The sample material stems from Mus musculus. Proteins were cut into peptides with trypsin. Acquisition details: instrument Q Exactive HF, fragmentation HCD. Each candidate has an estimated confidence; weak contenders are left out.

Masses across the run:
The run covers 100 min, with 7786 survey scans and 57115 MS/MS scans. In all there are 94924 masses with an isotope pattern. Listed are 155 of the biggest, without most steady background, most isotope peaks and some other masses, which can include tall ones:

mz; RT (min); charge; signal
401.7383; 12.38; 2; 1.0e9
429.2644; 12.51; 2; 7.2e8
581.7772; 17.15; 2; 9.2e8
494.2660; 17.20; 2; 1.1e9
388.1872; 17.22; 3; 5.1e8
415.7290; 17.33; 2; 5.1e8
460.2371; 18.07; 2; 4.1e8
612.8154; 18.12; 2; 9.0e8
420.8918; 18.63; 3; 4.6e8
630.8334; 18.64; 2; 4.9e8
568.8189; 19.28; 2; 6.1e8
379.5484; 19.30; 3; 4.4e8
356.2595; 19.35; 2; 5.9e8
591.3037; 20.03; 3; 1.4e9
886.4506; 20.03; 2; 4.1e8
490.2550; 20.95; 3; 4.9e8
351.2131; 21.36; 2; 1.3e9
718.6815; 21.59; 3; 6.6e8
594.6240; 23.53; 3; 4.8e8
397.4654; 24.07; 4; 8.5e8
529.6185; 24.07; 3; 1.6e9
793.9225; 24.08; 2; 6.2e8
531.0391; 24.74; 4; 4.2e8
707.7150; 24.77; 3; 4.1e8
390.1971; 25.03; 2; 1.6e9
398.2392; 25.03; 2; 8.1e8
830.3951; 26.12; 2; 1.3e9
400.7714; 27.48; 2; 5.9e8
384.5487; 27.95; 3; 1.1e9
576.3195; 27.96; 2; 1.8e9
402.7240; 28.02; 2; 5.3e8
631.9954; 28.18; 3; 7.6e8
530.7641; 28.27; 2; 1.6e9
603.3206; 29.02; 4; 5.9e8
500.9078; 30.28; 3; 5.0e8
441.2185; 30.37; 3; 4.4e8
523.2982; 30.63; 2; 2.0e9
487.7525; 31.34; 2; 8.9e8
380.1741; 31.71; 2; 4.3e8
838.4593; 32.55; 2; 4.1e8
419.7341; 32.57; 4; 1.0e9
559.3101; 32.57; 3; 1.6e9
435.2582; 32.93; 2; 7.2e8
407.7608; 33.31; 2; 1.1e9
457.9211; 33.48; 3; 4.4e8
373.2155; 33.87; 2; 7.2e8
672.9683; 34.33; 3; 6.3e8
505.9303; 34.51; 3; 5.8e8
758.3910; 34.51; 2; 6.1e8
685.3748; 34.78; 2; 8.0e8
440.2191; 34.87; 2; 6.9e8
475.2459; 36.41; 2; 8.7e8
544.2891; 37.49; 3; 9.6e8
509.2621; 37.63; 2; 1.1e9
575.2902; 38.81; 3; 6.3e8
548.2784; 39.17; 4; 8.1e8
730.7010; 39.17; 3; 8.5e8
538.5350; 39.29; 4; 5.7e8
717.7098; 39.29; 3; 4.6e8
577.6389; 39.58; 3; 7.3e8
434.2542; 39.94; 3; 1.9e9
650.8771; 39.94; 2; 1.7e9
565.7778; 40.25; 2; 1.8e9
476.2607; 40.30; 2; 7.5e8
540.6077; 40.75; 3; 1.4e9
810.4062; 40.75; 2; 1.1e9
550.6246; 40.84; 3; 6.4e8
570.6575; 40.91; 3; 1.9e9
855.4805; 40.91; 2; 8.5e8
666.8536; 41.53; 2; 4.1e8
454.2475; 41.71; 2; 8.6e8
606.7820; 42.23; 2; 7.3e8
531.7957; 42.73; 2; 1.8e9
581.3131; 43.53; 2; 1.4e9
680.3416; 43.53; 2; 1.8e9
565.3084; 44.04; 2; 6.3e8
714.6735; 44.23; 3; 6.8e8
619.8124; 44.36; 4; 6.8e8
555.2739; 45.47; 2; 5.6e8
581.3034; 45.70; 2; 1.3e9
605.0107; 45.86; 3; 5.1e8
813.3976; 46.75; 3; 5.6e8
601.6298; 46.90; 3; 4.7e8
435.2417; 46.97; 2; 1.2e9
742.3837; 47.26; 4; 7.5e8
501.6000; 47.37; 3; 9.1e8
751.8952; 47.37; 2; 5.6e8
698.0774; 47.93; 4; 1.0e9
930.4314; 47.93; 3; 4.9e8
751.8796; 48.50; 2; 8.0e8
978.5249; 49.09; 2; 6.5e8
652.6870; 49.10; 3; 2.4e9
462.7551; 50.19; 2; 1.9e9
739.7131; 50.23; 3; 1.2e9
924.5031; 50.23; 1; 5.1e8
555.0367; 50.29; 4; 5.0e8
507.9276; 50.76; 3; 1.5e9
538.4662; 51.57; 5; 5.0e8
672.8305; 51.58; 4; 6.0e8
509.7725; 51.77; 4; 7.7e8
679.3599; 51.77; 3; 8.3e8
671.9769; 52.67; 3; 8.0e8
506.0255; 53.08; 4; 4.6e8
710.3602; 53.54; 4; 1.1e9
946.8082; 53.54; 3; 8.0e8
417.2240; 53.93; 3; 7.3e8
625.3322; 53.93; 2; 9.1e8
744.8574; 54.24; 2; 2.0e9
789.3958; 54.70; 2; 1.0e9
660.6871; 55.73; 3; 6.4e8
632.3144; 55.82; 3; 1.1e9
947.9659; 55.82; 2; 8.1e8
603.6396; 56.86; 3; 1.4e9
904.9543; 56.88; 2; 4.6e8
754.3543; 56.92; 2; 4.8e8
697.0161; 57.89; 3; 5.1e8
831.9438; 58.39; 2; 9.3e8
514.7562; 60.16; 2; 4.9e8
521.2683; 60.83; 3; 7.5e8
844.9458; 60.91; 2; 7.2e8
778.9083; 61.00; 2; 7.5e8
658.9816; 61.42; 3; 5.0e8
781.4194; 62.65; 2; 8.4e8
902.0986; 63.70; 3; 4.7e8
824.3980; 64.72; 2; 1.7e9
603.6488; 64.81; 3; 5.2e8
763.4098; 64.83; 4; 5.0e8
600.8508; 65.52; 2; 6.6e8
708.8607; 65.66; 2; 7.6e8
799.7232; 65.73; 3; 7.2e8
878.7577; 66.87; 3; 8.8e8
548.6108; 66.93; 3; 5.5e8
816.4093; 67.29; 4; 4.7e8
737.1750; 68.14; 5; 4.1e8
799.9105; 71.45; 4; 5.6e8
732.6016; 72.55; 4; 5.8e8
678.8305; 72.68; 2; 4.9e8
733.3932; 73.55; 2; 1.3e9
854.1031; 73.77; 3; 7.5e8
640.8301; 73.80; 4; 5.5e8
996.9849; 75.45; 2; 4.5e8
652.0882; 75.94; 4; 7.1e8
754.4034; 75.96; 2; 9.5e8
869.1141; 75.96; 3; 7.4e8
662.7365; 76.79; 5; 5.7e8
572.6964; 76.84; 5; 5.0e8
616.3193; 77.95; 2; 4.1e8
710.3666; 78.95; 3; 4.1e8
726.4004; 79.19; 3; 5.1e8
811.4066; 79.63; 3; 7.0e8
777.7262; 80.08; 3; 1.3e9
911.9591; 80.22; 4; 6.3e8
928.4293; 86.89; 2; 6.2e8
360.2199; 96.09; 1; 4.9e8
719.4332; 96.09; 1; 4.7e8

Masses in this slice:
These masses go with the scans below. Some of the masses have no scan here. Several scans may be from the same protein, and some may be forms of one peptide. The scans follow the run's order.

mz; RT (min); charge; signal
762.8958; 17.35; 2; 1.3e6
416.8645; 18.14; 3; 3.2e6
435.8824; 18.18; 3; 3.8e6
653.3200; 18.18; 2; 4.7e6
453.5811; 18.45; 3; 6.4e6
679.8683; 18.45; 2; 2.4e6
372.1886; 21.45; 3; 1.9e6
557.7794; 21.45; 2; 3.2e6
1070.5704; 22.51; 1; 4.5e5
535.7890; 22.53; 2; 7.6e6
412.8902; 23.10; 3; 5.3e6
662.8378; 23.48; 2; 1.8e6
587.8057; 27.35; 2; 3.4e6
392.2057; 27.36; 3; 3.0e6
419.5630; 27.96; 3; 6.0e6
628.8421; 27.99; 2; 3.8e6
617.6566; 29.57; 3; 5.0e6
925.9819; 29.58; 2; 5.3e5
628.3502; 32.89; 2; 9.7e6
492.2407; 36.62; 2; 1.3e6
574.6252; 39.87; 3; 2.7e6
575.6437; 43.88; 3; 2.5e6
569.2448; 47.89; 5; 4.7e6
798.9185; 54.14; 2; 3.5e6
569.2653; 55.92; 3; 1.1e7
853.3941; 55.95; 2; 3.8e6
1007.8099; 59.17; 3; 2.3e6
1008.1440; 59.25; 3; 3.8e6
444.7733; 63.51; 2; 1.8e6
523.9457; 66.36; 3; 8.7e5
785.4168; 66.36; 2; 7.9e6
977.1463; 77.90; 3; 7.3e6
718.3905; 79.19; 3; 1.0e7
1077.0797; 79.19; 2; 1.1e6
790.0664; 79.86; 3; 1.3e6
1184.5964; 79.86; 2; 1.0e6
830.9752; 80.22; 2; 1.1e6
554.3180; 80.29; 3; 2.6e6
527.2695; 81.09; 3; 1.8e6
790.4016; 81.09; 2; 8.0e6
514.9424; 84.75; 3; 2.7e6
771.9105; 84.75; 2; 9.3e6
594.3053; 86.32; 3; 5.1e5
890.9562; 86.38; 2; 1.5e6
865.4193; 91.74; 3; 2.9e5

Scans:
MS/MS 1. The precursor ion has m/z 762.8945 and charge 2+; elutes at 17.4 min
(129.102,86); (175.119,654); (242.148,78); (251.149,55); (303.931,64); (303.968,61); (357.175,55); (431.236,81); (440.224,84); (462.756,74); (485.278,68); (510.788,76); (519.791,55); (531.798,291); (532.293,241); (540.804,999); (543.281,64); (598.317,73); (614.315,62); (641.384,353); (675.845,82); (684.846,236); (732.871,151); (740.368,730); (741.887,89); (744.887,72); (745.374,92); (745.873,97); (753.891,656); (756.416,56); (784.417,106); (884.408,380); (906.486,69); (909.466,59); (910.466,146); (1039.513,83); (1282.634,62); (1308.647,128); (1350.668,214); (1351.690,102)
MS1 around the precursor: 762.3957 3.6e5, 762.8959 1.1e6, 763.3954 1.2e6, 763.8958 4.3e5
Assignments:
* 175.12 = y1
* 440.22 = int. DPAR
* 531.80 = y10-H2O^2
* 532.29 = y10-NH3^2
* 540.80 = y10^2
* 598.32 = y11^2
* 641.38 = y6
* 675.85 = b13^2
* 753.89 = parent-H2O^2
* 756.42 = y7
* 884.41 = b8
* 1350.67 = b13
Assignment: ISEDPARDGPGVRR
Match confidence: 70%

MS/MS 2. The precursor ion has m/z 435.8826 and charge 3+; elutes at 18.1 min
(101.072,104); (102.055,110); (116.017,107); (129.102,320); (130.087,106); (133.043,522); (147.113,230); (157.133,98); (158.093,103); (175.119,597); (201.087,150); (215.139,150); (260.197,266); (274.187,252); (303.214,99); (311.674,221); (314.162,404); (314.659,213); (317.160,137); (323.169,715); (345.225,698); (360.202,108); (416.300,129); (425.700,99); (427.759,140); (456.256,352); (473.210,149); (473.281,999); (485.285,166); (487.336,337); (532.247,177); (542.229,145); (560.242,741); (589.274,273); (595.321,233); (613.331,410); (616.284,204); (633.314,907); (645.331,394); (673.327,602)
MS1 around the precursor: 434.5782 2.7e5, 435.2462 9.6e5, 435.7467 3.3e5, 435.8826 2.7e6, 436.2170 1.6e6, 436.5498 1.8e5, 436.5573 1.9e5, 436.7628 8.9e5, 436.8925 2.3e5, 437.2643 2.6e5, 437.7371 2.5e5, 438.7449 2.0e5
Assignments:
* 101.07 = imm Q
* 133.04 = imm C(cam)
* 158.09 = y1-NH3
* 175.12 = y1
* 274.19 = y2
* 317.16 = y5^2
* 345.23 = y3
* 456.26 = y4-NH3
* 473.21 = b4
* 473.28 = y4
* 532.25 = a5
* 542.23 = b5-H2O
* 560.24 = b5
* 616.28 = y5-NH3
* 633.31 = y5
* 645.33 = a6
* 673.33 = b6
Assignment: SNRDSLC[Carbamidomethyl]QAVR
Match confidence: 99%

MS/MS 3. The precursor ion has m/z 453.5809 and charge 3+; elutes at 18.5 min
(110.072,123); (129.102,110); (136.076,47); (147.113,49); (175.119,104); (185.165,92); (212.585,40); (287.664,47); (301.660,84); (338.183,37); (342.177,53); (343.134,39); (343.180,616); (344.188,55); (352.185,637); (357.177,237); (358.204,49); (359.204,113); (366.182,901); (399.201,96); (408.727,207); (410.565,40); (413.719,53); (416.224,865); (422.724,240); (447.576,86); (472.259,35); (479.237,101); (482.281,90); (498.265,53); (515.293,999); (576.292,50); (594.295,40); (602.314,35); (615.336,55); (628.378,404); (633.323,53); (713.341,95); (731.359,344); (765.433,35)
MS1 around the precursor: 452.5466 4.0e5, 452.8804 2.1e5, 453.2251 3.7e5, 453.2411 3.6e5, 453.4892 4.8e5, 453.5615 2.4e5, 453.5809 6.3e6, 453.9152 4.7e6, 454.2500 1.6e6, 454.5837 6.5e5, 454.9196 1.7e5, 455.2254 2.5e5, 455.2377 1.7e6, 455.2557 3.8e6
Assignments:
* 110.07 = imm H
* 175.12 = y1
* 342.18 = y3-NH3
* 357.18 = b7-H2O^2
* 359.20 = y3
* 366.18 = b7^2
* 399.20 = y4-NH3
* 410.57 = y12^3
* 413.72 = b8-H2O^2
* 416.22 = y4
* 422.72 = b8^2
* 447.58 = parent-H2O^3
* 472.26 = b9^2
* 479.24 = b5-H2O
* 498.27 = y5-NH3
* 515.29 = y5
* 576.29 = b6-H2O
* 594.30 = b6
* 628.38 = y6
* 713.34 = b7-H2O
* 731.36 = b7
* 765.43 = y7
Assignment: EGPRGPHLVGPSR
Match confidence: 99%

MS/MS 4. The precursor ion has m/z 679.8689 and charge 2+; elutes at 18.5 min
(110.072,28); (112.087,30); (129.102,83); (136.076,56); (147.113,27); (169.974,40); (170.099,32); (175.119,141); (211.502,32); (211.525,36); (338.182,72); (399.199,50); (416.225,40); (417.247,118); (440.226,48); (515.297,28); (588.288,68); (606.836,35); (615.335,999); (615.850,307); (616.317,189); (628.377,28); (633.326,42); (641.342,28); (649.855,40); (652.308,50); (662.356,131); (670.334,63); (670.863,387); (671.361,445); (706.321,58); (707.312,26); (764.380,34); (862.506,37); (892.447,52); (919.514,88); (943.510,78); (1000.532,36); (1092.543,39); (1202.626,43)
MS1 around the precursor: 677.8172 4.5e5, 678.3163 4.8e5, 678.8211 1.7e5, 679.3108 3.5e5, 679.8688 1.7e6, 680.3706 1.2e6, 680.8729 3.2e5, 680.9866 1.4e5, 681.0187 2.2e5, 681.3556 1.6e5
Same neutral mass as scan 3, at another charge and at about the same time. Shared peaks include that scan's y1, y4, y5 and y6.
Assignments:
* 110.07 = imm H
* 112.09 = imm R-NH3
* 175.12 = y1
* 399.20 = y4-NH3
* 416.23 = y4
* 440.23 = b4
* 515.30 = y5
* 606.84 = y12-NH3^2
* 628.38 = y6
* 670.86 = parent-H2O^2
* 671.36 = parent-NH3^2
* 919.51 = y9
* 943.51 = b9
* 1000.53 = b10
Assignment: EGPRGPHLVGPSR
Match confidence: 99%

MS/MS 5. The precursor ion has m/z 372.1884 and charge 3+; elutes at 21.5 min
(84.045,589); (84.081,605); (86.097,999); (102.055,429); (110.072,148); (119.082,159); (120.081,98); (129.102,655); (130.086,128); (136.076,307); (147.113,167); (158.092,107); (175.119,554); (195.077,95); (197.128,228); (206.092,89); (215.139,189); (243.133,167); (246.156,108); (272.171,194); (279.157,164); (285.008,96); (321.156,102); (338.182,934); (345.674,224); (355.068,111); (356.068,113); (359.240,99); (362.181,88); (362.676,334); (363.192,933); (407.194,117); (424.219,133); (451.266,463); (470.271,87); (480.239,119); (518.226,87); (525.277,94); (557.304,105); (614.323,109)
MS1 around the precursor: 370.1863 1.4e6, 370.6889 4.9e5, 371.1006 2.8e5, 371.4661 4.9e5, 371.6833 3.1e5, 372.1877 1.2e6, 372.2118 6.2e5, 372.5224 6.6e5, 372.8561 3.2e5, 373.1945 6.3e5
Assignments:
* 84.05 = imm E-H2O
* 84.08 = imm K-NH3
* 86.10 = imm L/I
* 102.06 = imm E
* 136.08 = imm Y
* 158.09 = y1-NH3
* 175.12 = y1
* 321.16 = y2-NH3
* 338.18 = y2
* 407.19 = b3
* 451.27 = y3
* 518.23 = b4-NH3
Assignment: KYDQELYR
Match confidence: 99%

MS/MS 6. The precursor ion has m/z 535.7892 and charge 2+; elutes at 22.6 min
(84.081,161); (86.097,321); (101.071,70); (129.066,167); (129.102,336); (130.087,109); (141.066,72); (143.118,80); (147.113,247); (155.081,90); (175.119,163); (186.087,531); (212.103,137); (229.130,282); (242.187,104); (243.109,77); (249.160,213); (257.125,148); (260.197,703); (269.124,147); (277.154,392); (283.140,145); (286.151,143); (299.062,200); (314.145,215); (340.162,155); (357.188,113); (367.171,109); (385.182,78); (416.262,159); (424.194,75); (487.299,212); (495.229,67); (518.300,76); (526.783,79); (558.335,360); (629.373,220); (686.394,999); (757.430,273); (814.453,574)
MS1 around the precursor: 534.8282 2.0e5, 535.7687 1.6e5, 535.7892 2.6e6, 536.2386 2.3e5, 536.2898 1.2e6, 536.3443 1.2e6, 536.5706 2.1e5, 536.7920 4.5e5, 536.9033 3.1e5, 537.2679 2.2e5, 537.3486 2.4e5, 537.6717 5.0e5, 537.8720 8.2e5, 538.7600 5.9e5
Assignments:
* 86.10 = imm L/I
* 101.07 = a2
* 129.07 = b2
* 175.12 = y1
* 186.09 = b3
* 229.13 = a4
* 243.11 = int. GGAG
* 257.13 = b4
* 286.15 = a5
* 314.15 = b5
* 357.19 = a6
* 367.17 = b6-H2O
* 385.18 = b6
* 416.26 = y4
* 424.19 = b7-H2O
* 487.30 = y5
* 495.23 = b8-H2O
* 526.78 = parent-H2O^2
* 558.34 = y6
* 629.37 = y7
* 686.39 = y8
* 757.43 = y9
* 814.45 = y10
Assignment: AGGAGAGAAAGALR
Match confidence: 99%

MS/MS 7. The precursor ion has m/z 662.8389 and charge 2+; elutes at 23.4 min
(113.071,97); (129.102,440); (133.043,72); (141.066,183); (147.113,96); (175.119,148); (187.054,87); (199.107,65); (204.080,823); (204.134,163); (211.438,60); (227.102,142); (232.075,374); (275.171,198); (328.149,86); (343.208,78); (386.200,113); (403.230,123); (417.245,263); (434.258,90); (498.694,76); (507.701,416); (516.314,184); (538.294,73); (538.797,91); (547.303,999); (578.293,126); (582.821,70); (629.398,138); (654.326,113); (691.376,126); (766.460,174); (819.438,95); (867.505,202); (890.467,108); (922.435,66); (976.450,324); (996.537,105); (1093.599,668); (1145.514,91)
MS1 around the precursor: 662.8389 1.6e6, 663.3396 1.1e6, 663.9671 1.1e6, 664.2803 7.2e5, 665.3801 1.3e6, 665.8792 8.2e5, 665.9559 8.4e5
Assignments:
* 129.10 = y1-H2O
* 133.04 = a1
* 147.11 = y1
* 199.11 = int. PE-CO
* 204.08 = a2
* 204.13 = y2
* 227.10 = int. PE
* 232.08 = b2
* 275.17 = y3
* 328.15 = int. PET
* 386.20 = y4-NH3
* 403.23 = y4
* 434.26 = y8^2
* 516.31 = y5
* 538.29 = y10-H2O^2
* 538.80 = y10-H2O^2 M+1
* 547.30 = y10^2
* 578.29 = int. PETHL
* 582.82 = y11^2
* 629.40 = y6
* 654.33 = parent-NH3^2
* 691.38 = int. PETHLI
* 766.46 = y7
* 867.51 = y8
* 1093.60 = y10
Assignment: C[Carbamidomethyl]APETHLIQAGK
Match confidence: 99%

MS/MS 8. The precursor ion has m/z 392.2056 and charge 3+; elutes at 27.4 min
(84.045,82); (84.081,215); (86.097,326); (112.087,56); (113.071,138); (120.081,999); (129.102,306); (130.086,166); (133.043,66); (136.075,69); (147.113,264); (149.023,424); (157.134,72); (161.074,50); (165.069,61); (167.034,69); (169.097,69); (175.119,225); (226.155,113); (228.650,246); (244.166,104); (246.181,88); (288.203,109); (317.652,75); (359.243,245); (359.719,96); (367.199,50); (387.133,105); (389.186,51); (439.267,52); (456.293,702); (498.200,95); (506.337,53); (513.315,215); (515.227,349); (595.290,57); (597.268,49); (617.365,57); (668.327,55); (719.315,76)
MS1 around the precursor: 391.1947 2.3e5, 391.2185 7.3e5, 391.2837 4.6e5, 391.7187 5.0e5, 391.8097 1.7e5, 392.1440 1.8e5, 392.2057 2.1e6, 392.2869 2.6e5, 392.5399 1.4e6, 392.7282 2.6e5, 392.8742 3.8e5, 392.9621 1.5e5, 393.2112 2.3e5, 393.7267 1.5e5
Assignments:
* 84.05 = imm E-H2O
* 84.08 = imm K-NH3
* 86.10 = imm L/I
* 112.09 = imm R-NH3
* 120.08 = imm F
* 133.04 = imm C(cam)
* 169.10 = b3-H2O^2
* 175.12 = y1
* 226.16 = b2
* 228.65 = y4^2
* 288.20 = y2
* 359.24 = y3
* 387.13 = int. PEC[Carbamidomethyl]
* 439.27 = y4-NH3
* 456.29 = y4
* 498.20 = b4-NH3
* 513.32 = y5
* 515.23 = b4
* 719.32 = b6
Assignment: KPEC[Carbamidomethyl]FGPALR
Match confidence: 99%

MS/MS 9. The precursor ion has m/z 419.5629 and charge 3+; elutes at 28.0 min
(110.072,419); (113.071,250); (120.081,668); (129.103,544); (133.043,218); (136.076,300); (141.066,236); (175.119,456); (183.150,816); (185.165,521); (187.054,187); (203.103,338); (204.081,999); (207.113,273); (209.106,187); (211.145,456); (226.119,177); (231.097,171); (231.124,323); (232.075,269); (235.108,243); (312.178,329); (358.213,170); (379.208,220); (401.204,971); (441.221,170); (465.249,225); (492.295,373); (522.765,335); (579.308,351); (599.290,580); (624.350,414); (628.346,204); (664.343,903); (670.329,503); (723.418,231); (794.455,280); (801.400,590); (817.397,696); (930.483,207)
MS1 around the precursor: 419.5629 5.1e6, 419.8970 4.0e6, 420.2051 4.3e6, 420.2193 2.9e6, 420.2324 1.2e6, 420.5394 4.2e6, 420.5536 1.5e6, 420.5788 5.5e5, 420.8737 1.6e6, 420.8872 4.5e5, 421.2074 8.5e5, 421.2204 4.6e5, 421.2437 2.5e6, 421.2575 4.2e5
Assignments:
* 110.07 = imm H
* 120.08 = imm F
* 175.12 = y1
* 185.17 = a2
* 379.21 = y3
* 401.20 = y7^2
* 465.25 = y8^2
* 492.30 = y4
* 522.77 = y9^2
* 579.31 = y10^2
* 664.34 = y6
* 801.40 = y7
Assignment: VLDKHGDIFGR
Match confidence: 99%
Apparently also in the isolation window: C[Carbamidomethyl]APLFAGTEHR (3+), giving b2 232.08, y2 312.18, y3 441.22, y5 599.29, y6 670.33, y7 817.40, y8 930.48

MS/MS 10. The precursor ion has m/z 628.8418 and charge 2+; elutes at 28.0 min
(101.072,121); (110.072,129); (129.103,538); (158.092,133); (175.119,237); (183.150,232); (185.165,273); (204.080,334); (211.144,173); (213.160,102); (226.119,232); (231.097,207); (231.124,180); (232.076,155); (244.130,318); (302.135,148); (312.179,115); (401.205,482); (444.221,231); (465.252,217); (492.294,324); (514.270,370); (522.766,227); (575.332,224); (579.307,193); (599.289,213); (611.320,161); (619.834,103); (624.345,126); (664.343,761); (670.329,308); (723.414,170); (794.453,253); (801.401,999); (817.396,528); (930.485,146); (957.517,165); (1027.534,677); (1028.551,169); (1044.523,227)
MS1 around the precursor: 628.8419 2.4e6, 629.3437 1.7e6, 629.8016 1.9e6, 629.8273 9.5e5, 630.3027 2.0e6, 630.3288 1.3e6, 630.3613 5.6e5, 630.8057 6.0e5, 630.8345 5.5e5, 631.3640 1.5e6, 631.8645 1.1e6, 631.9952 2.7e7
The same neutral mass as scan 9, in a different charge state and at about the same time. The peaks in common include that scan's y1, y4, y6, y7, y7^2, y8^2, y9^2 and y10^2.
Assignments:
* 110.07 = imm H
* 158.09 = y1-NH3
* 175.12 = y1
* 185.17 = a2
* 213.16 = b2
* 244.13 = int. DK
* 401.21 = y7^2
* 465.25 = y8^2
* 492.29 = y4
* 522.77 = y9^2
* 575.33 = b5-H2O
* 579.31 = y10^2
* 619.83 = parent-H2O^2
* 664.34 = y6
* 801.40 = y7
* 1044.52 = y9
Assignment: VLDKHGDIFGR
Match confidence: 99%
Apparently also in the isolation window: C[Carbamidomethyl]APLFAGTEHR (2+), giving b2 232.08, y2 312.18, y5 599.29, y6 670.33, y7 817.40, y8 930.49, y9 1027.53

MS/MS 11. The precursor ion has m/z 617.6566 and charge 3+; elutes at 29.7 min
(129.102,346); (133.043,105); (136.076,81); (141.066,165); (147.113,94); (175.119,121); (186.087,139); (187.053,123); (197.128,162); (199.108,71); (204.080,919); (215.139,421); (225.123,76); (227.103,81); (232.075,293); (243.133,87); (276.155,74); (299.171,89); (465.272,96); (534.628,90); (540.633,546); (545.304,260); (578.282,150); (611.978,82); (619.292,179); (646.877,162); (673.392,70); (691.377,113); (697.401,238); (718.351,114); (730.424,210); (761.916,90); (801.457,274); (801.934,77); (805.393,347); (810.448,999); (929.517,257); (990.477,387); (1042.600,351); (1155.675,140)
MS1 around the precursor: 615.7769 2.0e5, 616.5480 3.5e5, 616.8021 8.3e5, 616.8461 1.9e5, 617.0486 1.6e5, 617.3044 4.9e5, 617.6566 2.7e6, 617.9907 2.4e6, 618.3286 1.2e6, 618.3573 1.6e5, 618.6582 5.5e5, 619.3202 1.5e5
Against scan 7, this peptide measures about 526.28 Da heavier. The peaks in common include scan 7's b2. Shifted by that mass: scan 7's y2 to 730.42 (y7 here), y3 to 801.46 (y8 here), y4 to 929.52 (y9 here), y5 to 1042.60 (y10 here), y6 to 1155.68 (y11 here).
Assignments:
* 133.04 = a1
* 175.12 = y1
* 199.11 = int. PE-CO
* 204.08 = a2
* 227.10 = int. PE
* 232.08 = b2
* 540.63 = y15^3
* 545.30 = y5
* 611.98 = parent-NH3^3
* 646.88 = y12^2
* 691.38 = int. PETHLI
* 697.40 = y13^2
* 730.42 = y7
* 761.92 = y14^2
* 801.46 = y8
* 801.93 = y15-NH3^2
* 810.45 = y15^2
* 929.52 = y9
* 1042.60 = y10
* 1155.68 = y11
Assignment: C[Carbamidomethyl]APETHLIQAGKGEALR
Match confidence: 99%

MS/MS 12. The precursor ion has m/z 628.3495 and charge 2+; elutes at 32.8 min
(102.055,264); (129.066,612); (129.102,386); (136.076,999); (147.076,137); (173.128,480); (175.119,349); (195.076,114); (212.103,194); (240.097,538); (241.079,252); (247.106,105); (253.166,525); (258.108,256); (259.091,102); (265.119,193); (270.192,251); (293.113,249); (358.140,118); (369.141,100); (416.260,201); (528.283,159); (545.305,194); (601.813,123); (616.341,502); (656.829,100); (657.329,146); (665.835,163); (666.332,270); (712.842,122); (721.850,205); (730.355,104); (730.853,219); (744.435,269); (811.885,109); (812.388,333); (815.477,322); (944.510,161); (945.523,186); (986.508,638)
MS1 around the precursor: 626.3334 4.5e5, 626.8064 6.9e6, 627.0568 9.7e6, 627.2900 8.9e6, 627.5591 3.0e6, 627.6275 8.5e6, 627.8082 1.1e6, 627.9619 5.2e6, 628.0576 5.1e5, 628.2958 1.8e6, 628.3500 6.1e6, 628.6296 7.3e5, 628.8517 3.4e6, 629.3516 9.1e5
Assignments:
* 102.06 = imm E
* 175.12 = y1
* 253.17 = b2-NH3
* 270.19 = b2
* 986.51 = y9
Assignment: LRPALGEC[Carbamidomethyl]LAR
Match confidence: 60%
Apparently also in the isolation window: EQYEEEQEAKAELQR (3+), giving b2 258.11, y3 416.26, y4 545.31, y5 616.34, y6 744.44, y7 815.48, y8 944.51

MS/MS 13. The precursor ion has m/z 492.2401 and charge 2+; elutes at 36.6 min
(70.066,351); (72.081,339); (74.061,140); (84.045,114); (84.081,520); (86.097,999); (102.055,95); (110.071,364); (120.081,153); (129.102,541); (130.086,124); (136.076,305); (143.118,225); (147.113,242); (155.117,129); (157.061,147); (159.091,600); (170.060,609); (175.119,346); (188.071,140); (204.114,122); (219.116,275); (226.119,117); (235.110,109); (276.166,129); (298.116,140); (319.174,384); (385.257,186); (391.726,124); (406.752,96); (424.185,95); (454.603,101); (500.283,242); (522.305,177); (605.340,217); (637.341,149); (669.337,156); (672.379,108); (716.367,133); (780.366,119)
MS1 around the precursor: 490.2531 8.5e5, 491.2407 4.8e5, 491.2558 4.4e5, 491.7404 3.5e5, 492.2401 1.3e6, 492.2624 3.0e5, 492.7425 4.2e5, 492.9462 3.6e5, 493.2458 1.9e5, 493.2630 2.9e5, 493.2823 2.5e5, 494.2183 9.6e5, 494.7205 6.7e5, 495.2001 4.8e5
Assignments:
* 84.05 = imm Q-NH3
* 86.10 = imm L/I
* 136.08 = imm Y
* 159.09 = imm W
* 175.12 = y1
* 298.12 = b2-NH3
* 522.31 = y4
* 605.34 = y5-CH4SO
* 669.34 = y5
* 780.37 = y6-NH3
Assignment: WQM[Oxidation]ALYR
Match confidence: 99%

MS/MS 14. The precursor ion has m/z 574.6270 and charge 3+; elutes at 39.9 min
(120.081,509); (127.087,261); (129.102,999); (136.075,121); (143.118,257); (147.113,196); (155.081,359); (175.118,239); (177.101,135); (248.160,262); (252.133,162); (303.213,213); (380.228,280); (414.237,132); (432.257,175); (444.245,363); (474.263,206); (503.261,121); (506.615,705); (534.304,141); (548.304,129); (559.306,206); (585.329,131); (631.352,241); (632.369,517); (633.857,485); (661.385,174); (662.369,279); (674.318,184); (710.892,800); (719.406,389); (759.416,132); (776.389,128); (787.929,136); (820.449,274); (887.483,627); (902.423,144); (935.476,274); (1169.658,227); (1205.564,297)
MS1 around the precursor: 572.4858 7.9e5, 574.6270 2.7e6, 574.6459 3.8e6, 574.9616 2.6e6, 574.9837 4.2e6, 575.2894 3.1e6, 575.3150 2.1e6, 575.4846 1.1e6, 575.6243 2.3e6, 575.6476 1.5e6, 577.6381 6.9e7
Assignments:
* 143.12 = a2
* 175.12 = y1
* 303.21 = y2
* 414.24 = b4
* 432.26 = y3
* 632.37 = y5
* 674.32 = b6
* 719.41 = y6
* 776.39 = y13^2
* 820.45 = y7
* 902.42 = b8
* 935.48 = y8
Assignment: GLKDMELDTSSIEKR
Match confidence: 99%

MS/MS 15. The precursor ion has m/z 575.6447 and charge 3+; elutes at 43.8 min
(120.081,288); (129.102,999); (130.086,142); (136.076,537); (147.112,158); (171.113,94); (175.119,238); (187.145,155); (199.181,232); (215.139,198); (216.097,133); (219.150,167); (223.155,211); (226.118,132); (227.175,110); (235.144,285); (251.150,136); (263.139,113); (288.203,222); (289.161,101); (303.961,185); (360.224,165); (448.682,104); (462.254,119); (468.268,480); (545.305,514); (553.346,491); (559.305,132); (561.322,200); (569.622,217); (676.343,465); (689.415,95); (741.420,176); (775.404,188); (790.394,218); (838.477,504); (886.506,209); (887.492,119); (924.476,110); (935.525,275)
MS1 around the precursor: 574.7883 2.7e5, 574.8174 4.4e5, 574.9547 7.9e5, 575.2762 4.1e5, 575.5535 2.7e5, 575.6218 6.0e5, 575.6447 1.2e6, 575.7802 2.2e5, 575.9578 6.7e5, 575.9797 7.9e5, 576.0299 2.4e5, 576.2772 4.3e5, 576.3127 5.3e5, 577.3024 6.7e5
Assignments:
* 175.12 = y1
* 468.27 = y9^2
* 553.35 = y5
* 741.42 = y7
* 790.39 = b7
* 838.48 = y8
* 935.53 = y9
Assignment: KVAMMTQPPSTPALPR
Match confidence: 90%

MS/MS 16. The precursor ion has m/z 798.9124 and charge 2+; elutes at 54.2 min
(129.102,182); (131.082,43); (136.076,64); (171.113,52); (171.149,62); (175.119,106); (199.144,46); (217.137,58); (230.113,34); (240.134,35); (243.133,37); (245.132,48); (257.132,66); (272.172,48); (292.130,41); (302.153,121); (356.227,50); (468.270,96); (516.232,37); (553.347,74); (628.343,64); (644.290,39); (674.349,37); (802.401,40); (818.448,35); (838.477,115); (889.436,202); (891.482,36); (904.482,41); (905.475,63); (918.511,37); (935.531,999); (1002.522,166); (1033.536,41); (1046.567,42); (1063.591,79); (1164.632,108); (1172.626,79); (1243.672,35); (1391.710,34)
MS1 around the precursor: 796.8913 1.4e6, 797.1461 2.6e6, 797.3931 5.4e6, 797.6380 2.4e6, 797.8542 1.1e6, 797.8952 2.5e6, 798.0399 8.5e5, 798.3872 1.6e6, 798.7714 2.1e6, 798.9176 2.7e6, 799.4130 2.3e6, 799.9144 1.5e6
Relative to scan 15, the neutral mass is about 128.10 Da lighter. Shared peaks include scan 15's y1, y5, y8, y9 and y9^2.
Assignments:
* 171.11 = b2
* 175.12 = y1
* 230.11 = int. TQ
* 272.17 = y2
* 302.15 = b3
* 468.27 = y9^2
* 516.23 = b5-H2O
* 553.35 = y5
* 644.29 = b6-H2O
* 838.48 = y8
* 918.51 = y9-NH3
* 935.53 = y9
* 1046.57 = y10-NH3
* 1063.59 = y10
* 1164.63 = y11
Assignment: VAMMTQPPSTPALPR
Match confidence: 99%

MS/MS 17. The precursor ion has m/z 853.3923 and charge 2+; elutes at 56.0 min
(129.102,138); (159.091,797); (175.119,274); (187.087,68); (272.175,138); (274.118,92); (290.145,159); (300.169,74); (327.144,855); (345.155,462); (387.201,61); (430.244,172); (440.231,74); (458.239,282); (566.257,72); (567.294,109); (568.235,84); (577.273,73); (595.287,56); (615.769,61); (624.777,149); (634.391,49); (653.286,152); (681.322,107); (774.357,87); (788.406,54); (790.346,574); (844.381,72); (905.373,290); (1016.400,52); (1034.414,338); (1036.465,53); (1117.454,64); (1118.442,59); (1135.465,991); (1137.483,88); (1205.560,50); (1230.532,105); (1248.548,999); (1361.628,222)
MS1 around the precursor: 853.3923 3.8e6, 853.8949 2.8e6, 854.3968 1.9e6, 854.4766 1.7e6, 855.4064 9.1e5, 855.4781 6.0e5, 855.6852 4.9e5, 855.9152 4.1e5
Assignments:
* 159.09 = imm W
* 175.12 = y1
* 272.18 = int. WI-CO
* 274.12 = int. SW
* 290.15 = y2
* 300.17 = int. WI
* 327.14 = b3-H2O
* 345.16 = b3
* 387.20 = int. SWI
* 430.24 = a4
* 440.23 = b4-H2O
* 458.24 = b4
* 566.26 = y4
* 568.24 = y9^2
* 615.77 = y10-H2O^2
* 624.78 = y10^2
* 653.29 = y5
* 681.32 = y11^2
* 774.36 = y12^2
* 790.35 = y6
* 844.38 = parent-H2O^2
* 905.37 = y7
* 1016.40 = y8-H2O
* 1034.41 = y8
* 1117.45 = y9-H2O
* 1118.44 = y9-NH3
* 1135.47 = y9
* 1230.53 = y10-H2O
* 1248.55 = y10
* 1361.63 = y11
Assignment: ASWILTEDHSFEDR
Match confidence: 99%

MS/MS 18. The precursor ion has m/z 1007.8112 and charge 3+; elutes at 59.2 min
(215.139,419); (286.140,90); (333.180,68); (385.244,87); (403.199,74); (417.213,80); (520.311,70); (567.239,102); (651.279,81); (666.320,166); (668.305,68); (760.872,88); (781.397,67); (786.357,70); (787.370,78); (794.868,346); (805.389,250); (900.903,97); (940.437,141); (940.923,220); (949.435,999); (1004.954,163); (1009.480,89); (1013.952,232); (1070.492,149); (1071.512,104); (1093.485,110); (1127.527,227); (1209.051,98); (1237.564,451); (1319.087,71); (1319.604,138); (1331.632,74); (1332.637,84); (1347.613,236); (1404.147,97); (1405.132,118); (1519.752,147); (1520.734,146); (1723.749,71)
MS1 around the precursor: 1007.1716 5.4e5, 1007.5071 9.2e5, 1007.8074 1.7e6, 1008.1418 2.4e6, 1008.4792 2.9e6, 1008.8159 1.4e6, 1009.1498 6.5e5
Assignments:
* 215.14 = b2
* 385.24 = b4
* 403.20 = y7^2
* 567.24 = int. PPDQE
* 666.32 = y12^2
* 786.36 = y14-NH3^2
* 787.37 = y7-H2O
* 794.87 = y14^2
* 805.39 = y7
* 900.90 = y16^2
* 940.44 = y17-H2O^2
* 940.92 = y17-NH3^2
* 949.44 = y17^2
* 1004.95 = y18-H2O^2
* 1013.95 = y18^2
* 1070.49 = y19^2
* 1127.53 = y20^2
* 1209.05 = y21^2
* 1237.56 = y22^2
* 1319.09 = y23^2
* 1331.63 = y12
* 1332.64 = y12 M+1
* 1347.61 = y24^2
* 1404.15 = y25^2
Assignment: TLLGYGYNIEPPDQEPSQVDSQSRGDR
Match confidence: 99%

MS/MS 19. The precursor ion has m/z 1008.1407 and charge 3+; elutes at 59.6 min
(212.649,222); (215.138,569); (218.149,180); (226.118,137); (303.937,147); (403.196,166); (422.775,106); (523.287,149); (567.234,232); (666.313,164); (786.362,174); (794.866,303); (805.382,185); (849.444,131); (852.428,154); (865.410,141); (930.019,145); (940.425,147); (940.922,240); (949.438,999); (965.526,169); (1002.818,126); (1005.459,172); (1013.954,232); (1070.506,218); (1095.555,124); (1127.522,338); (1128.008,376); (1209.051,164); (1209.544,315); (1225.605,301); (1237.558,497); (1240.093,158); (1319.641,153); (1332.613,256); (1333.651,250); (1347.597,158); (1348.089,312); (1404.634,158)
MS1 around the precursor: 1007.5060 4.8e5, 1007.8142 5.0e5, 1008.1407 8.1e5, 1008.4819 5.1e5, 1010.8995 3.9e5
Assignments:
* 215.14 = b2
* 403.20 = y7^2
* 666.31 = y12^2
* 786.36 = y14-NH3^2
* 794.87 = y14^2
* 805.38 = y7
* 865.41 = b8-NH3
* 940.43 = y17-H2O^2
* 940.92 = y17-NH3^2
* 949.44 = y17^2
* 1005.46 = y18-NH3^2
* 1013.95 = y18^2
* 1070.51 = y19^2
* 1127.52 = y20^2
* 1209.05 = y21^2
* 1209.54 = y21^2 M+1
* 1237.56 = y22^2
* 1347.60 = y24^2
* 1348.09 = y24^2 M+1
Assignment: TLLGYGYNIEPPDQEPSQVDSQSRGDR selected as M+1
Match confidence: 40%
Competing matches: TLLGYGYN[Deamidated]IEPPDQEPSQVDSQSRGDR, probability 30%
Either deamidation, or the instrument picked a heavier isotope.

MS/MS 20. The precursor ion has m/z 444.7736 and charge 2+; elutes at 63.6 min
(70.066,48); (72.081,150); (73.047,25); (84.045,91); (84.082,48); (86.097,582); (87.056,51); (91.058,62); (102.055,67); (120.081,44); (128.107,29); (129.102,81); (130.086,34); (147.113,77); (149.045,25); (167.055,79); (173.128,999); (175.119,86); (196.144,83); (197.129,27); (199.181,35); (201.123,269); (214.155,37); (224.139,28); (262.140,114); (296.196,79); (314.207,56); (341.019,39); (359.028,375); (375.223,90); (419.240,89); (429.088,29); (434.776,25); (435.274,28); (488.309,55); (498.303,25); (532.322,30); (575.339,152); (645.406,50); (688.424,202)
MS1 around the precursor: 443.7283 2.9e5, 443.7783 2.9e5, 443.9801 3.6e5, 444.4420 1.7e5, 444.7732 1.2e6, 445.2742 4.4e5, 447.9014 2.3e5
Assignments:
* 84.08 = imm K-NH3
* 86.10 = imm L/I
* 129.10 = y1-H2O
* 130.09 = y1-NH3
* 147.11 = y1
* 173.13 = a2
* 201.12 = b2
* 262.14 = y2
* 296.20 = b3-H2O
* 314.21 = b3
* 375.22 = y3
* 488.31 = y4
* 575.34 = y5
* 688.42 = y6
Assignment: SIISLLDK
Match confidence: 99%

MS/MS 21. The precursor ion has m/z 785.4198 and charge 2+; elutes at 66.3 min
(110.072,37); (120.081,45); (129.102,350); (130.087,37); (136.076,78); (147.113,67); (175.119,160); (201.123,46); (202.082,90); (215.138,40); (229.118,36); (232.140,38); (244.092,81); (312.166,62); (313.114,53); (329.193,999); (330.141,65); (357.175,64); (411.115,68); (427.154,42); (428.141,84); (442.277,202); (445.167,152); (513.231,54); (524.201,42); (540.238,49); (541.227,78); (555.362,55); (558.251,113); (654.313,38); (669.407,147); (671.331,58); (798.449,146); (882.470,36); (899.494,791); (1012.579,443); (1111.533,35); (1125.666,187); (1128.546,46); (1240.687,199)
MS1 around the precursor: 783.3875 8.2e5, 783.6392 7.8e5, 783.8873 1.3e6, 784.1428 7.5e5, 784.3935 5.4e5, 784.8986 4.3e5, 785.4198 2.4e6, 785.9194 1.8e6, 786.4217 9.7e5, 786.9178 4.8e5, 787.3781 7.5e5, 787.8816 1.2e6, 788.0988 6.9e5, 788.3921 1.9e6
Assignments:
* 175.12 = y1
* 201.12 = int. DL-CO
* 202.08 = b2
* 215.14 = int. IT
* 229.12 = int. DL
* 232.14 = y2
* 244.09 = int. QD
* 312.17 = y3-NH3
* 313.11 = b3-NH3
* 329.19 = y3
* 330.14 = b3
* 357.18 = int. QDL
* 427.15 = b4-H2O
* 428.14 = b4-NH3
* 442.28 = y4
* 445.17 = b4
* 540.24 = b5-H2O
* 541.23 = b5-NH3
* 555.36 = y5
* 558.25 = b5
* 654.31 = b6-NH3
* 669.41 = y6
* 671.33 = b6
* 798.45 = y7
* 882.47 = y8-NH3
* 899.49 = y8
* 1012.58 = y9
* 1111.53 = b10-NH3
* 1125.67 = y10
* 1128.55 = b10
* 1240.69 = y11
Assignment: SNQDLITENLLPGR
Match confidence: 90%

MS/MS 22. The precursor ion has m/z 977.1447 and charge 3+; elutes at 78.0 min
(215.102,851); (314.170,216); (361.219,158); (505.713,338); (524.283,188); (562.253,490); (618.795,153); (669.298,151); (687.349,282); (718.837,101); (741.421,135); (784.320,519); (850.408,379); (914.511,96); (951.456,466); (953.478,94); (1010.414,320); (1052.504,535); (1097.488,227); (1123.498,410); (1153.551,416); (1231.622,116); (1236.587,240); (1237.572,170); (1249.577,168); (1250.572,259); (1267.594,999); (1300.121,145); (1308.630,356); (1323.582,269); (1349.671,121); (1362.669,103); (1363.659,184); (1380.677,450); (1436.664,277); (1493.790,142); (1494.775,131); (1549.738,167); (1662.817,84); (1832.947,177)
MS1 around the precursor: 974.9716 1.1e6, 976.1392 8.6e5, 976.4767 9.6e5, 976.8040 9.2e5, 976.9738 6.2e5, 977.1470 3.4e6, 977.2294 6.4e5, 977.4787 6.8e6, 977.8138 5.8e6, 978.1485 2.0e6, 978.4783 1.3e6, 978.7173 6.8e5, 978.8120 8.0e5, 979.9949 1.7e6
Assignments:
* 215.10 = b2
* 314.17 = b3
* 361.22 = y3
* 524.28 = y4
* 669.30 = int. PADNRD
* 687.35 = y5
* 718.84 = b13^2
* 850.41 = y6
* 951.46 = y7
* 1052.50 = y8
* 1097.49 = b10
* 1153.55 = y9
* 1249.58 = y10-H2O
* 1250.57 = y10-NH3
* 1267.59 = y10
* 1300.12 = y22-NH3^2
* 1308.63 = y22^2
* 1323.58 = b12
* 1362.67 = y11-H2O
* 1363.66 = y11-NH3
* 1380.68 = y11
* 1436.66 = b13
* 1549.74 = b14
* 1662.82 = b15
* 1832.95 = y15
Assignment: DVVPADNRDDPEIILNTTTYYYSVR
Match confidence: 99%

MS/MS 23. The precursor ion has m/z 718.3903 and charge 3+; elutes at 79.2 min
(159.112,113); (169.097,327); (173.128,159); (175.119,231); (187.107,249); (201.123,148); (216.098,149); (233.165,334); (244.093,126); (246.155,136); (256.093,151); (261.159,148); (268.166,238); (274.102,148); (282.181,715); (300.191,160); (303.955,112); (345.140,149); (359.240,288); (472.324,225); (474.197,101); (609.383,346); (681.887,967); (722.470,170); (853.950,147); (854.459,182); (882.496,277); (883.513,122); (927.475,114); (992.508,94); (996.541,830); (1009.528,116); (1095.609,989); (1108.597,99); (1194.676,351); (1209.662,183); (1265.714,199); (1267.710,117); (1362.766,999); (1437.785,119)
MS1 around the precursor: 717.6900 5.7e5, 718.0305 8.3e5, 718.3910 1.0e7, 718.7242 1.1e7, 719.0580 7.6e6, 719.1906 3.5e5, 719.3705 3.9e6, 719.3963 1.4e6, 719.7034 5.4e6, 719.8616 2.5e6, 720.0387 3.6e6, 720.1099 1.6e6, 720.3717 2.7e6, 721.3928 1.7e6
Assignments:
* 159.11 = a2
* 169.10 = b2-H2O
* 173.13 = int. SL-CO
* 175.12 = y1
* 187.11 = b2
* 201.12 = int. SL
* 233.17 = int. LF-CO
* 246.16 = y2
* 256.09 = int. GTD-H2O
* 261.16 = int. LF
* 268.17 = int. PAV
* 274.10 = int. GTD
* 282.18 = b3-H2O
* 300.19 = b3
* 345.14 = int. GTDA
* 359.24 = y3
* 472.32 = y4
* 609.38 = y5
* 681.89 = y12^2
* 722.47 = y6
* 853.95 = y16^2
* 854.46 = y16^2 M+1
* 882.50 = y7
* 996.54 = y8
* 1095.61 = y9
* 1194.68 = y10
* 1265.71 = y11
* 1362.77 = y12
Assignment: VSLFGTDAPAVVNC[Carbamidomethyl]LHILAR
Match confidence: 99%

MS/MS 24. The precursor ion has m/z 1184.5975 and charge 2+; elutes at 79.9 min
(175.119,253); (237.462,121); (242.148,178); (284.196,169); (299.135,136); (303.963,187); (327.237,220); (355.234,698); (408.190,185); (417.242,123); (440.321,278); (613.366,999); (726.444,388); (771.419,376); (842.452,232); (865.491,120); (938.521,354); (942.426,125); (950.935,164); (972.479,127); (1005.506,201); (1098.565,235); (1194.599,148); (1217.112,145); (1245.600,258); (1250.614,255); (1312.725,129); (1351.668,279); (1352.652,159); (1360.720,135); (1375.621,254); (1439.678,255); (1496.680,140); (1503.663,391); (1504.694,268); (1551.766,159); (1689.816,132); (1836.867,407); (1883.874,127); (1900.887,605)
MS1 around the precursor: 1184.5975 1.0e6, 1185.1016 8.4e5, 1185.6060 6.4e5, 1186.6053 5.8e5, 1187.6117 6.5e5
Assignments:
* 175.12 = y1
* 284.20 = int. ILG
* 299.14 = int. PNS
* 327.24 = a4
* 355.23 = b4
* 417.24 = y3
* 613.37 = y5
* 726.44 = y6
* 938.52 = y8
* 942.43 = y16-NH3^2
* 950.94 = y16^2
* 1098.57 = y9
* 1245.60 = y10
* 1439.68 = y12-CH4SO
* 1503.66 = y12
* 1836.87 = y16-CH4SO
* 1883.87 = y16-NH3
* 1900.89 = y16
Assignment: AILGLPNSVEEM[Oxidation]C[Carbamidomethyl]PDIPVLER
Match confidence: 98%

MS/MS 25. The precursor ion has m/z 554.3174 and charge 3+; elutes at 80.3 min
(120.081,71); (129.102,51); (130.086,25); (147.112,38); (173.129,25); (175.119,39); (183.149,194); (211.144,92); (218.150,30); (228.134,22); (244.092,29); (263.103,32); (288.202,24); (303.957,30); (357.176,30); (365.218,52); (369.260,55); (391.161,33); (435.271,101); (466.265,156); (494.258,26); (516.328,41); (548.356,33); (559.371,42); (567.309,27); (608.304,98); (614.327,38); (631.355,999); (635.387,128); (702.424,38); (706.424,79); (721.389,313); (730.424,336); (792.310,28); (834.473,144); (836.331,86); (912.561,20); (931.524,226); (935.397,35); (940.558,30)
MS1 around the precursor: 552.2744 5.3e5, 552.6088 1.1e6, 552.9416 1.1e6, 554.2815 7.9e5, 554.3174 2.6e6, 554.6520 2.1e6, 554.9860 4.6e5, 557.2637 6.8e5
Assignments:
* 120.08 = imm F
* 129.10 = y1-H2O
* 130.09 = y1-NH3
* 147.11 = y1
* 183.15 = int. PI-CO
* 211.14 = int. PI
* 218.15 = y2
* 228.13 = int. LN
* 244.09 = int. NE
* 263.10 = int. FD
* 357.18 = int. LNE
* 365.22 = y3
* 369.26 = b3
* 391.16 = int. NEF
* 466.27 = y8^2
* 494.26 = y4
* 516.33 = b4
* 567.31 = int. PILNE
* 608.30 = y5
* 614.33 = b5-NH3
* 631.36 = b5
* 702.42 = a6
* 721.39 = y6
* 730.42 = b6
* 834.47 = y7
* 912.56 = a8
* 931.52 = y8
* 940.56 = b8
Assignment: RLVFDVPILNEFAK
Match confidence: 99%

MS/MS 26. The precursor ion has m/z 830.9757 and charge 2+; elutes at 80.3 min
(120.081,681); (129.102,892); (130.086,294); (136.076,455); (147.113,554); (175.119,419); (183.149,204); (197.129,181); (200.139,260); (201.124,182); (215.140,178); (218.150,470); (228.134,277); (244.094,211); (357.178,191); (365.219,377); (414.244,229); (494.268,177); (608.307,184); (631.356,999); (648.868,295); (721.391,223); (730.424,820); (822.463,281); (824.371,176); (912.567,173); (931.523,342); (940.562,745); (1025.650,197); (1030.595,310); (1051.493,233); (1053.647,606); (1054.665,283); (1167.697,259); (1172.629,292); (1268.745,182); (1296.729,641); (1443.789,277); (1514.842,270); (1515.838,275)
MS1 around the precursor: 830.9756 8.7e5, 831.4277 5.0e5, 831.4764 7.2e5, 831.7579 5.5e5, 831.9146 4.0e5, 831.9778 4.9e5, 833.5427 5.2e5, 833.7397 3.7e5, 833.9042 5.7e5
The same neutral mass as scan 25, at another charge and at about the same time. Recurring here: scan 25's b8, y1, y2, y3, y4, y5, y6 and y8.
Assignments:
* 120.08 = imm F
* 129.10 = y1-H2O
* 130.09 = y1-NH3
* 147.11 = y1
* 197.13 = int. VP
* 200.14 = y2-H2O
* 201.12 = y2-NH3
* 218.15 = y2
* 228.13 = int. LN
* 244.09 = int. NE
* 357.18 = int. LNE
* 365.22 = y3
* 414.24 = b7^2
* 494.27 = y4
* 608.31 = y5
* 631.36 = b5
* 648.87 = b11^2
* 721.39 = y6
* 730.42 = b6
* 822.46 = parent-NH3^2
* 912.57 = a8
* 931.52 = y8
* 940.56 = b8
* 1025.65 = a9
* 1030.60 = y9
* 1053.65 = b9
* 1167.70 = b10
* 1268.75 = a11
* 1296.73 = b11
* 1443.79 = b12
* 1514.84 = b13
* 1515.84 = b13 M+1
Assignment: RLVFDVPILNEFAK
Match confidence: 99%

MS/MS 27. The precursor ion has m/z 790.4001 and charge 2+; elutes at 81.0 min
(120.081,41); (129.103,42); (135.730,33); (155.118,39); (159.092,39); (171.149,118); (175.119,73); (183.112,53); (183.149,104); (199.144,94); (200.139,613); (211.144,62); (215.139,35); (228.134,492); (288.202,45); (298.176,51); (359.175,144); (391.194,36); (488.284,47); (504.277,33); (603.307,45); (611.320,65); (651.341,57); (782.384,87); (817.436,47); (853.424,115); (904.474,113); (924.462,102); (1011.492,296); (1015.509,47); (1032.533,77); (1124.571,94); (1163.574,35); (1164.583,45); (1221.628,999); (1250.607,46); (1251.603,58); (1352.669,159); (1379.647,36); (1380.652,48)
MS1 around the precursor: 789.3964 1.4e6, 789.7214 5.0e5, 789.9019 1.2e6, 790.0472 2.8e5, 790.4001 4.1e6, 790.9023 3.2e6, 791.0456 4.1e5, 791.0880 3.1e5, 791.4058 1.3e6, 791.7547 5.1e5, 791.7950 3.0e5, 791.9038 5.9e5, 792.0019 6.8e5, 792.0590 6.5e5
Assignments:
* 120.08 = imm F
* 175.12 = y1
* 183.15 = int. PL-CO
* 200.14 = a2
* 211.14 = int. PL
* 228.13 = b2
* 298.18 = int. PLS
* 359.18 = b3
* 391.19 = y3
* 504.28 = y4
* 611.32 = y11^2
* 651.34 = y5
* 782.38 = y6
* 853.42 = y7
* 924.46 = y8
* 1011.49 = y9
* 1124.57 = y10
* 1221.63 = y11
* 1352.67 = y12
Assignment: NIMPLSAAMFLSER
Match confidence: 99%
Apparently also in the isolation window: VVESMQSTLDAEIR (2+), giving b2 199.14, y2 288.20, y4 488.28, y5 603.31, y7 817.44, y8 904.47, y9 1032.53, y10 1163.57, y11 1250.61, y12 1379.65

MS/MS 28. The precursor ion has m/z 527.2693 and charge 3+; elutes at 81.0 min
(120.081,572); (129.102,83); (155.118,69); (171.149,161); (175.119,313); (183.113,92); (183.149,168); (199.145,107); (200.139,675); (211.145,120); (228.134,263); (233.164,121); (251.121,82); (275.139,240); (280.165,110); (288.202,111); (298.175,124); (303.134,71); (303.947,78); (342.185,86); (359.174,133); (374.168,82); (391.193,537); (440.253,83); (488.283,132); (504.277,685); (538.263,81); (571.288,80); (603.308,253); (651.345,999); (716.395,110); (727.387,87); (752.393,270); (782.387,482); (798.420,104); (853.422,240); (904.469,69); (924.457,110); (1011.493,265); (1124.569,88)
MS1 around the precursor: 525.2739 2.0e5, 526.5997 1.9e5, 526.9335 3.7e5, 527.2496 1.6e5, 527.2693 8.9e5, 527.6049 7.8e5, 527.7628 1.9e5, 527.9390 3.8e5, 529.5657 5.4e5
The same neutral mass as scan 27, at another charge and at about the same time. Recurring here: scan 27's y3, y4, y5, y6, y7, y8, y9 and y10.
Assignments:
* 120.08 = imm F
* 175.12 = y1
* 183.15 = int. PL-CO
* 200.14 = a2
* 211.15 = int. PL
* 228.13 = b2
* 280.17 = int. PLS-H2O
* 298.18 = int. PLS
* 342.19 = int. IMP
* 359.17 = b3
* 374.17 = y3-NH3
* 391.19 = y3
* 504.28 = y4
* 571.29 = int. PLSAAM
* 651.35 = y5
* 727.39 = b7
* 782.39 = y6
* 798.42 = b8
* 853.42 = y7
* 924.46 = y8
* 1011.49 = y9
* 1124.57 = y10
Assignment: NIMPLSAAMFLSER
Match confidence: 99%
Apparently also in the isolation window: VVESMQSTLDAEIR (3+), giving b2 199.15, y2 288.20, y4 488.28, y5 603.31, y6 716.40, y8 904.47

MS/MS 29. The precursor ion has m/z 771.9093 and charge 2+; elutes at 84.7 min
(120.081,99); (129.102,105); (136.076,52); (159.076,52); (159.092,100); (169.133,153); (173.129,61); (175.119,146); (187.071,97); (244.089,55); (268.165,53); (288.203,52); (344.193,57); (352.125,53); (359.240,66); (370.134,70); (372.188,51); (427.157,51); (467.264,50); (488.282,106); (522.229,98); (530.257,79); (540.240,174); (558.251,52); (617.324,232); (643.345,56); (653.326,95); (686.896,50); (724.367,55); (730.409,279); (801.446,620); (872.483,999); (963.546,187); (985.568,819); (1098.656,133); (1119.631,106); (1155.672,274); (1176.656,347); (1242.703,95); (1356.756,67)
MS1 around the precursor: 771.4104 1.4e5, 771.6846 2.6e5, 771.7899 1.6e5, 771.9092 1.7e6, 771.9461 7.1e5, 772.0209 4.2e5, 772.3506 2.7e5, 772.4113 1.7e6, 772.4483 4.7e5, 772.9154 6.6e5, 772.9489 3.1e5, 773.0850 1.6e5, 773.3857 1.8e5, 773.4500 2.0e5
Assignments:
* 159.08 = a2
* 175.12 = y1
* 187.07 = b2
* 244.09 = b3
* 288.20 = y2
* 359.24 = y3
* 370.13 = b5-H2O
* 427.16 = b6-H2O
* 488.28 = y4
* 530.26 = a7
* 540.24 = b7-H2O
* 558.25 = b7
* 617.32 = y5
* 653.33 = b8-H2O
* 724.37 = b9-H2O
* 730.41 = y6
* 801.45 = y7
* 872.48 = y8
* 985.57 = y9
* 1098.66 = y10
* 1155.67 = y11
* 1242.70 = y12
* 1356.76 = y14
Assignment: GEGGSGLLAAIEEAIR
Match confidence: 99%

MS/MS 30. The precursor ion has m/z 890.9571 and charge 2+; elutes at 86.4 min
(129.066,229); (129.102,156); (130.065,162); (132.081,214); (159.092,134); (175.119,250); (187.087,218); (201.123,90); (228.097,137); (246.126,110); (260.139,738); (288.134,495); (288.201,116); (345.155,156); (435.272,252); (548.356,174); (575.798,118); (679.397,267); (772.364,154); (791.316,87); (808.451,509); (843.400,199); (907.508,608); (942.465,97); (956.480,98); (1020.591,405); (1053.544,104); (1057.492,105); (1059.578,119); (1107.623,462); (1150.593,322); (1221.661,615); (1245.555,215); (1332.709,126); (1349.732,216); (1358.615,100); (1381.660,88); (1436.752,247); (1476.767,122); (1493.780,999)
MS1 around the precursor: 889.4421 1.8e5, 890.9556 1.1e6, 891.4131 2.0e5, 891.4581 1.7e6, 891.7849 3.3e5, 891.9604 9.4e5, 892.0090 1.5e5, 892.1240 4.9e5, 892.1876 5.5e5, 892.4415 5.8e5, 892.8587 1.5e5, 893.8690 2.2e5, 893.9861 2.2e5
Assignments:
* 159.09 = imm W
* 175.12 = y1
* 201.12 = int. SL
* 260.14 = a2
* 288.13 = b2
* 288.20 = y2
* 345.16 = b3
* 435.27 = y3
* 548.36 = y4
* 679.40 = y5
* 907.51 = y7
* 1020.59 = y8
* 1107.62 = y9
* 1221.66 = y10
* 1332.71 = y11-NH3
* 1349.73 = y11
* 1436.75 = y12
* 1493.78 = y13
Assignment: TWGSQNSLVEMLFLR
Match confidence: 99%

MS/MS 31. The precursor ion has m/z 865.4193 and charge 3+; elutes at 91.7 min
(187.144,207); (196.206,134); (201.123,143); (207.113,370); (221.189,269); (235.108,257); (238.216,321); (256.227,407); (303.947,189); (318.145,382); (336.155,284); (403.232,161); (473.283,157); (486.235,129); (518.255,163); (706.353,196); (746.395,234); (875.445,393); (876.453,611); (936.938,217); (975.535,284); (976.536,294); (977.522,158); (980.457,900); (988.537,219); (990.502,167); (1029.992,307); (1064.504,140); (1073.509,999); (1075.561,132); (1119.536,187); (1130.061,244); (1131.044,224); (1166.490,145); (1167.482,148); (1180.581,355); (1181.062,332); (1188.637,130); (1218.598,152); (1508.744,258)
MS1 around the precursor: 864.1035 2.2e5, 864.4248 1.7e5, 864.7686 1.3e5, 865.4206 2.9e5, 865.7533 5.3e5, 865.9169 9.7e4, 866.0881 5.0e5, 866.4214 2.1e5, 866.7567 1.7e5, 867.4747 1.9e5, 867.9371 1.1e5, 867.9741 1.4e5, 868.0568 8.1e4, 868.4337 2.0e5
Assignments:
* 201.12 = int. IS
* 207.11 = a2
* 235.11 = b2
* 318.15 = b3-H2O
* 336.16 = b3
* 473.28 = y4
* 518.26 = b5-H2O
* 746.40 = y6
* 875.45 = y7
* 936.94 = y16^2
* 980.46 = y17^2
* 988.54 = y8
* 1029.99 = y18^2
* 1064.50 = y19-H2O^2
* 1073.51 = y19^2
* 1130.06 = y20^2
* 1180.58 = y21^2
* 1188.64 = y10
Assignment: AYTISVSSVEDTMSLLEC[Carbamidomethyl]LGQIR, carrying a sodium ion in place of a proton (+21.982 Da) at an undetermined site
Match confidence: 90%

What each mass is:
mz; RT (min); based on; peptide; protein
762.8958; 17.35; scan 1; ISEDPARDGPGVRR (uncertain); Ryr1, if the peptide is right
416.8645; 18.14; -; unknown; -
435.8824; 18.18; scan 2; SNRDSLC[Carbamidomethyl]QAVR; Ryr1
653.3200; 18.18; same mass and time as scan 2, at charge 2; SNRDSLC[Carbamidomethyl]QAVR; Ryr1
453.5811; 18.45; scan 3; EGPRGPHLVGPSR; Ryr1
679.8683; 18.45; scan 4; EGPRGPHLVGPSR; Ryr1
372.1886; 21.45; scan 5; KYDQELYR; Ryr1
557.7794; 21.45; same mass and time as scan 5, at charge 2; KYDQELYR; Ryr1
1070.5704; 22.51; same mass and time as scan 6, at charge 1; AGGAGAGAAAGALR; Ryr1
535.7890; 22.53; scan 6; AGGAGAGAAAGALR; Ryr1
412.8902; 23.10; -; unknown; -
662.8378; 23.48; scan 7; C[Carbamidomethyl]APETHLIQAGK; Ryr1
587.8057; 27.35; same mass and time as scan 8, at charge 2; KPEC[Carbamidomethyl]FGPALR; Ryr1
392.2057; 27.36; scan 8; KPEC[Carbamidomethyl]FGPALR; Ryr1
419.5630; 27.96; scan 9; VLDKHGDIFGR; Ryr1
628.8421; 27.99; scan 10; VLDKHGDIFGR; Ryr1
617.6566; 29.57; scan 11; C[Carbamidomethyl]APETHLIQAGKGEALR; Ryr1
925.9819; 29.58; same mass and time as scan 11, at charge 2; C[Carbamidomethyl]APETHLIQAGKGEALR; Ryr1
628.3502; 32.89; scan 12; LRPALGEC[Carbamidomethyl]LAR (uncertain); Ryr1, if the peptide is right
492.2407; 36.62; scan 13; WQM[Oxidation]ALYR; Ryr1
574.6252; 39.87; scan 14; GLKDMELDTSSIEKR; Ryr1
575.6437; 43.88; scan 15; KVAMMTQPPSTPALPR; Ryr1
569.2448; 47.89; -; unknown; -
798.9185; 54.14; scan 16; VAMMTQPPSTPALPR; Ryr1
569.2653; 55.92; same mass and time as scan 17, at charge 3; ASWILTEDHSFEDR; Ryr1
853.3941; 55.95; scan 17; ASWILTEDHSFEDR; Ryr1
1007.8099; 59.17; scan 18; TLLGYGYNIEPPDQEPSQVDSQSRGDR; Ryr1
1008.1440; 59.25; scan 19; TLLGYGYNIEPPDQEPSQVDSQSRGDR selected as M+1 (only a guess); Ryr1, if the peptide is right
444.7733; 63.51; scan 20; SIISLLDK; Ryr1 (or a close relative)
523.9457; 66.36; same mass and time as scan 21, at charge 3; SNQDLITENLLPGR; Ryr1
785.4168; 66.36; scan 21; SNQDLITENLLPGR; Ryr1
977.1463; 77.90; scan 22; DVVPADNRDDPEIILNTTTYYYSVR; Ryr1
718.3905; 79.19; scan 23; VSLFGTDAPAVVNC[Carbamidomethyl]LHILAR; Ryr1
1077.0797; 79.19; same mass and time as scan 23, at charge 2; VSLFGTDAPAVVNC[Carbamidomethyl]LHILAR; Ryr1
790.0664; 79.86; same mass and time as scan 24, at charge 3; AILGLPNSVEEM[Oxidation]C[Carbamidomethyl]PDIPVLER; Ryr1
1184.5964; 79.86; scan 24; AILGLPNSVEEM[Oxidation]C[Carbamidomethyl]PDIPVLER; Ryr1
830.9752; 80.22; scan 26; RLVFDVPILNEFAK; Ryr1
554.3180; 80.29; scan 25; RLVFDVPILNEFAK; Ryr1
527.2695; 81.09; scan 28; NIMPLSAAMFLSER; Ryr1
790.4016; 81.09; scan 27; NIMPLSAAMFLSER; Ryr1
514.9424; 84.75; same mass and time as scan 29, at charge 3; GEGGSGLLAAIEEAIR; Ryr1
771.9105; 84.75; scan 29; GEGGSGLLAAIEEAIR; Ryr1
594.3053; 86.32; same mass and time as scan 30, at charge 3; TWGSQNSLVEMLFLR; Ryr1
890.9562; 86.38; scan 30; TWGSQNSLVEMLFLR; Ryr1
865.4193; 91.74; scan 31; AYTISVSSVEDTMSLLEC[Carbamidomethyl]LGQIR + a sodium ion in place of a proton (+21.982 Da) (site open); Ryr1

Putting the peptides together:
- Scans 2, 3, 4, 5, 6, 7, 8, 9, 10, 11, 13, 14, 15, 16, 17, 18, 20, 21, 22, 23, 24, 25, 26, 27, 28, 29, 30 and 31: 24 peptides of Ryanodine receptor 1 (Ryr1, E9PZQ0). These scans cover residues 586-593, 617-630, 833-845, 1035-1072, 1277-1291, 1396-1411, 1415-1439, 1572-1585, 2142-2164, 2361-2386, 2437-2453, 2626-2639, 2691-2698, 2941-2955, 3055-3074, 3229-3249, 3572-3578, 3660-3673, 4340-4353 and 4722-4732 of its 5035 residues. 1 of the peptides could also come from a close relative. Scans 1, 12 and 19 may belong here too.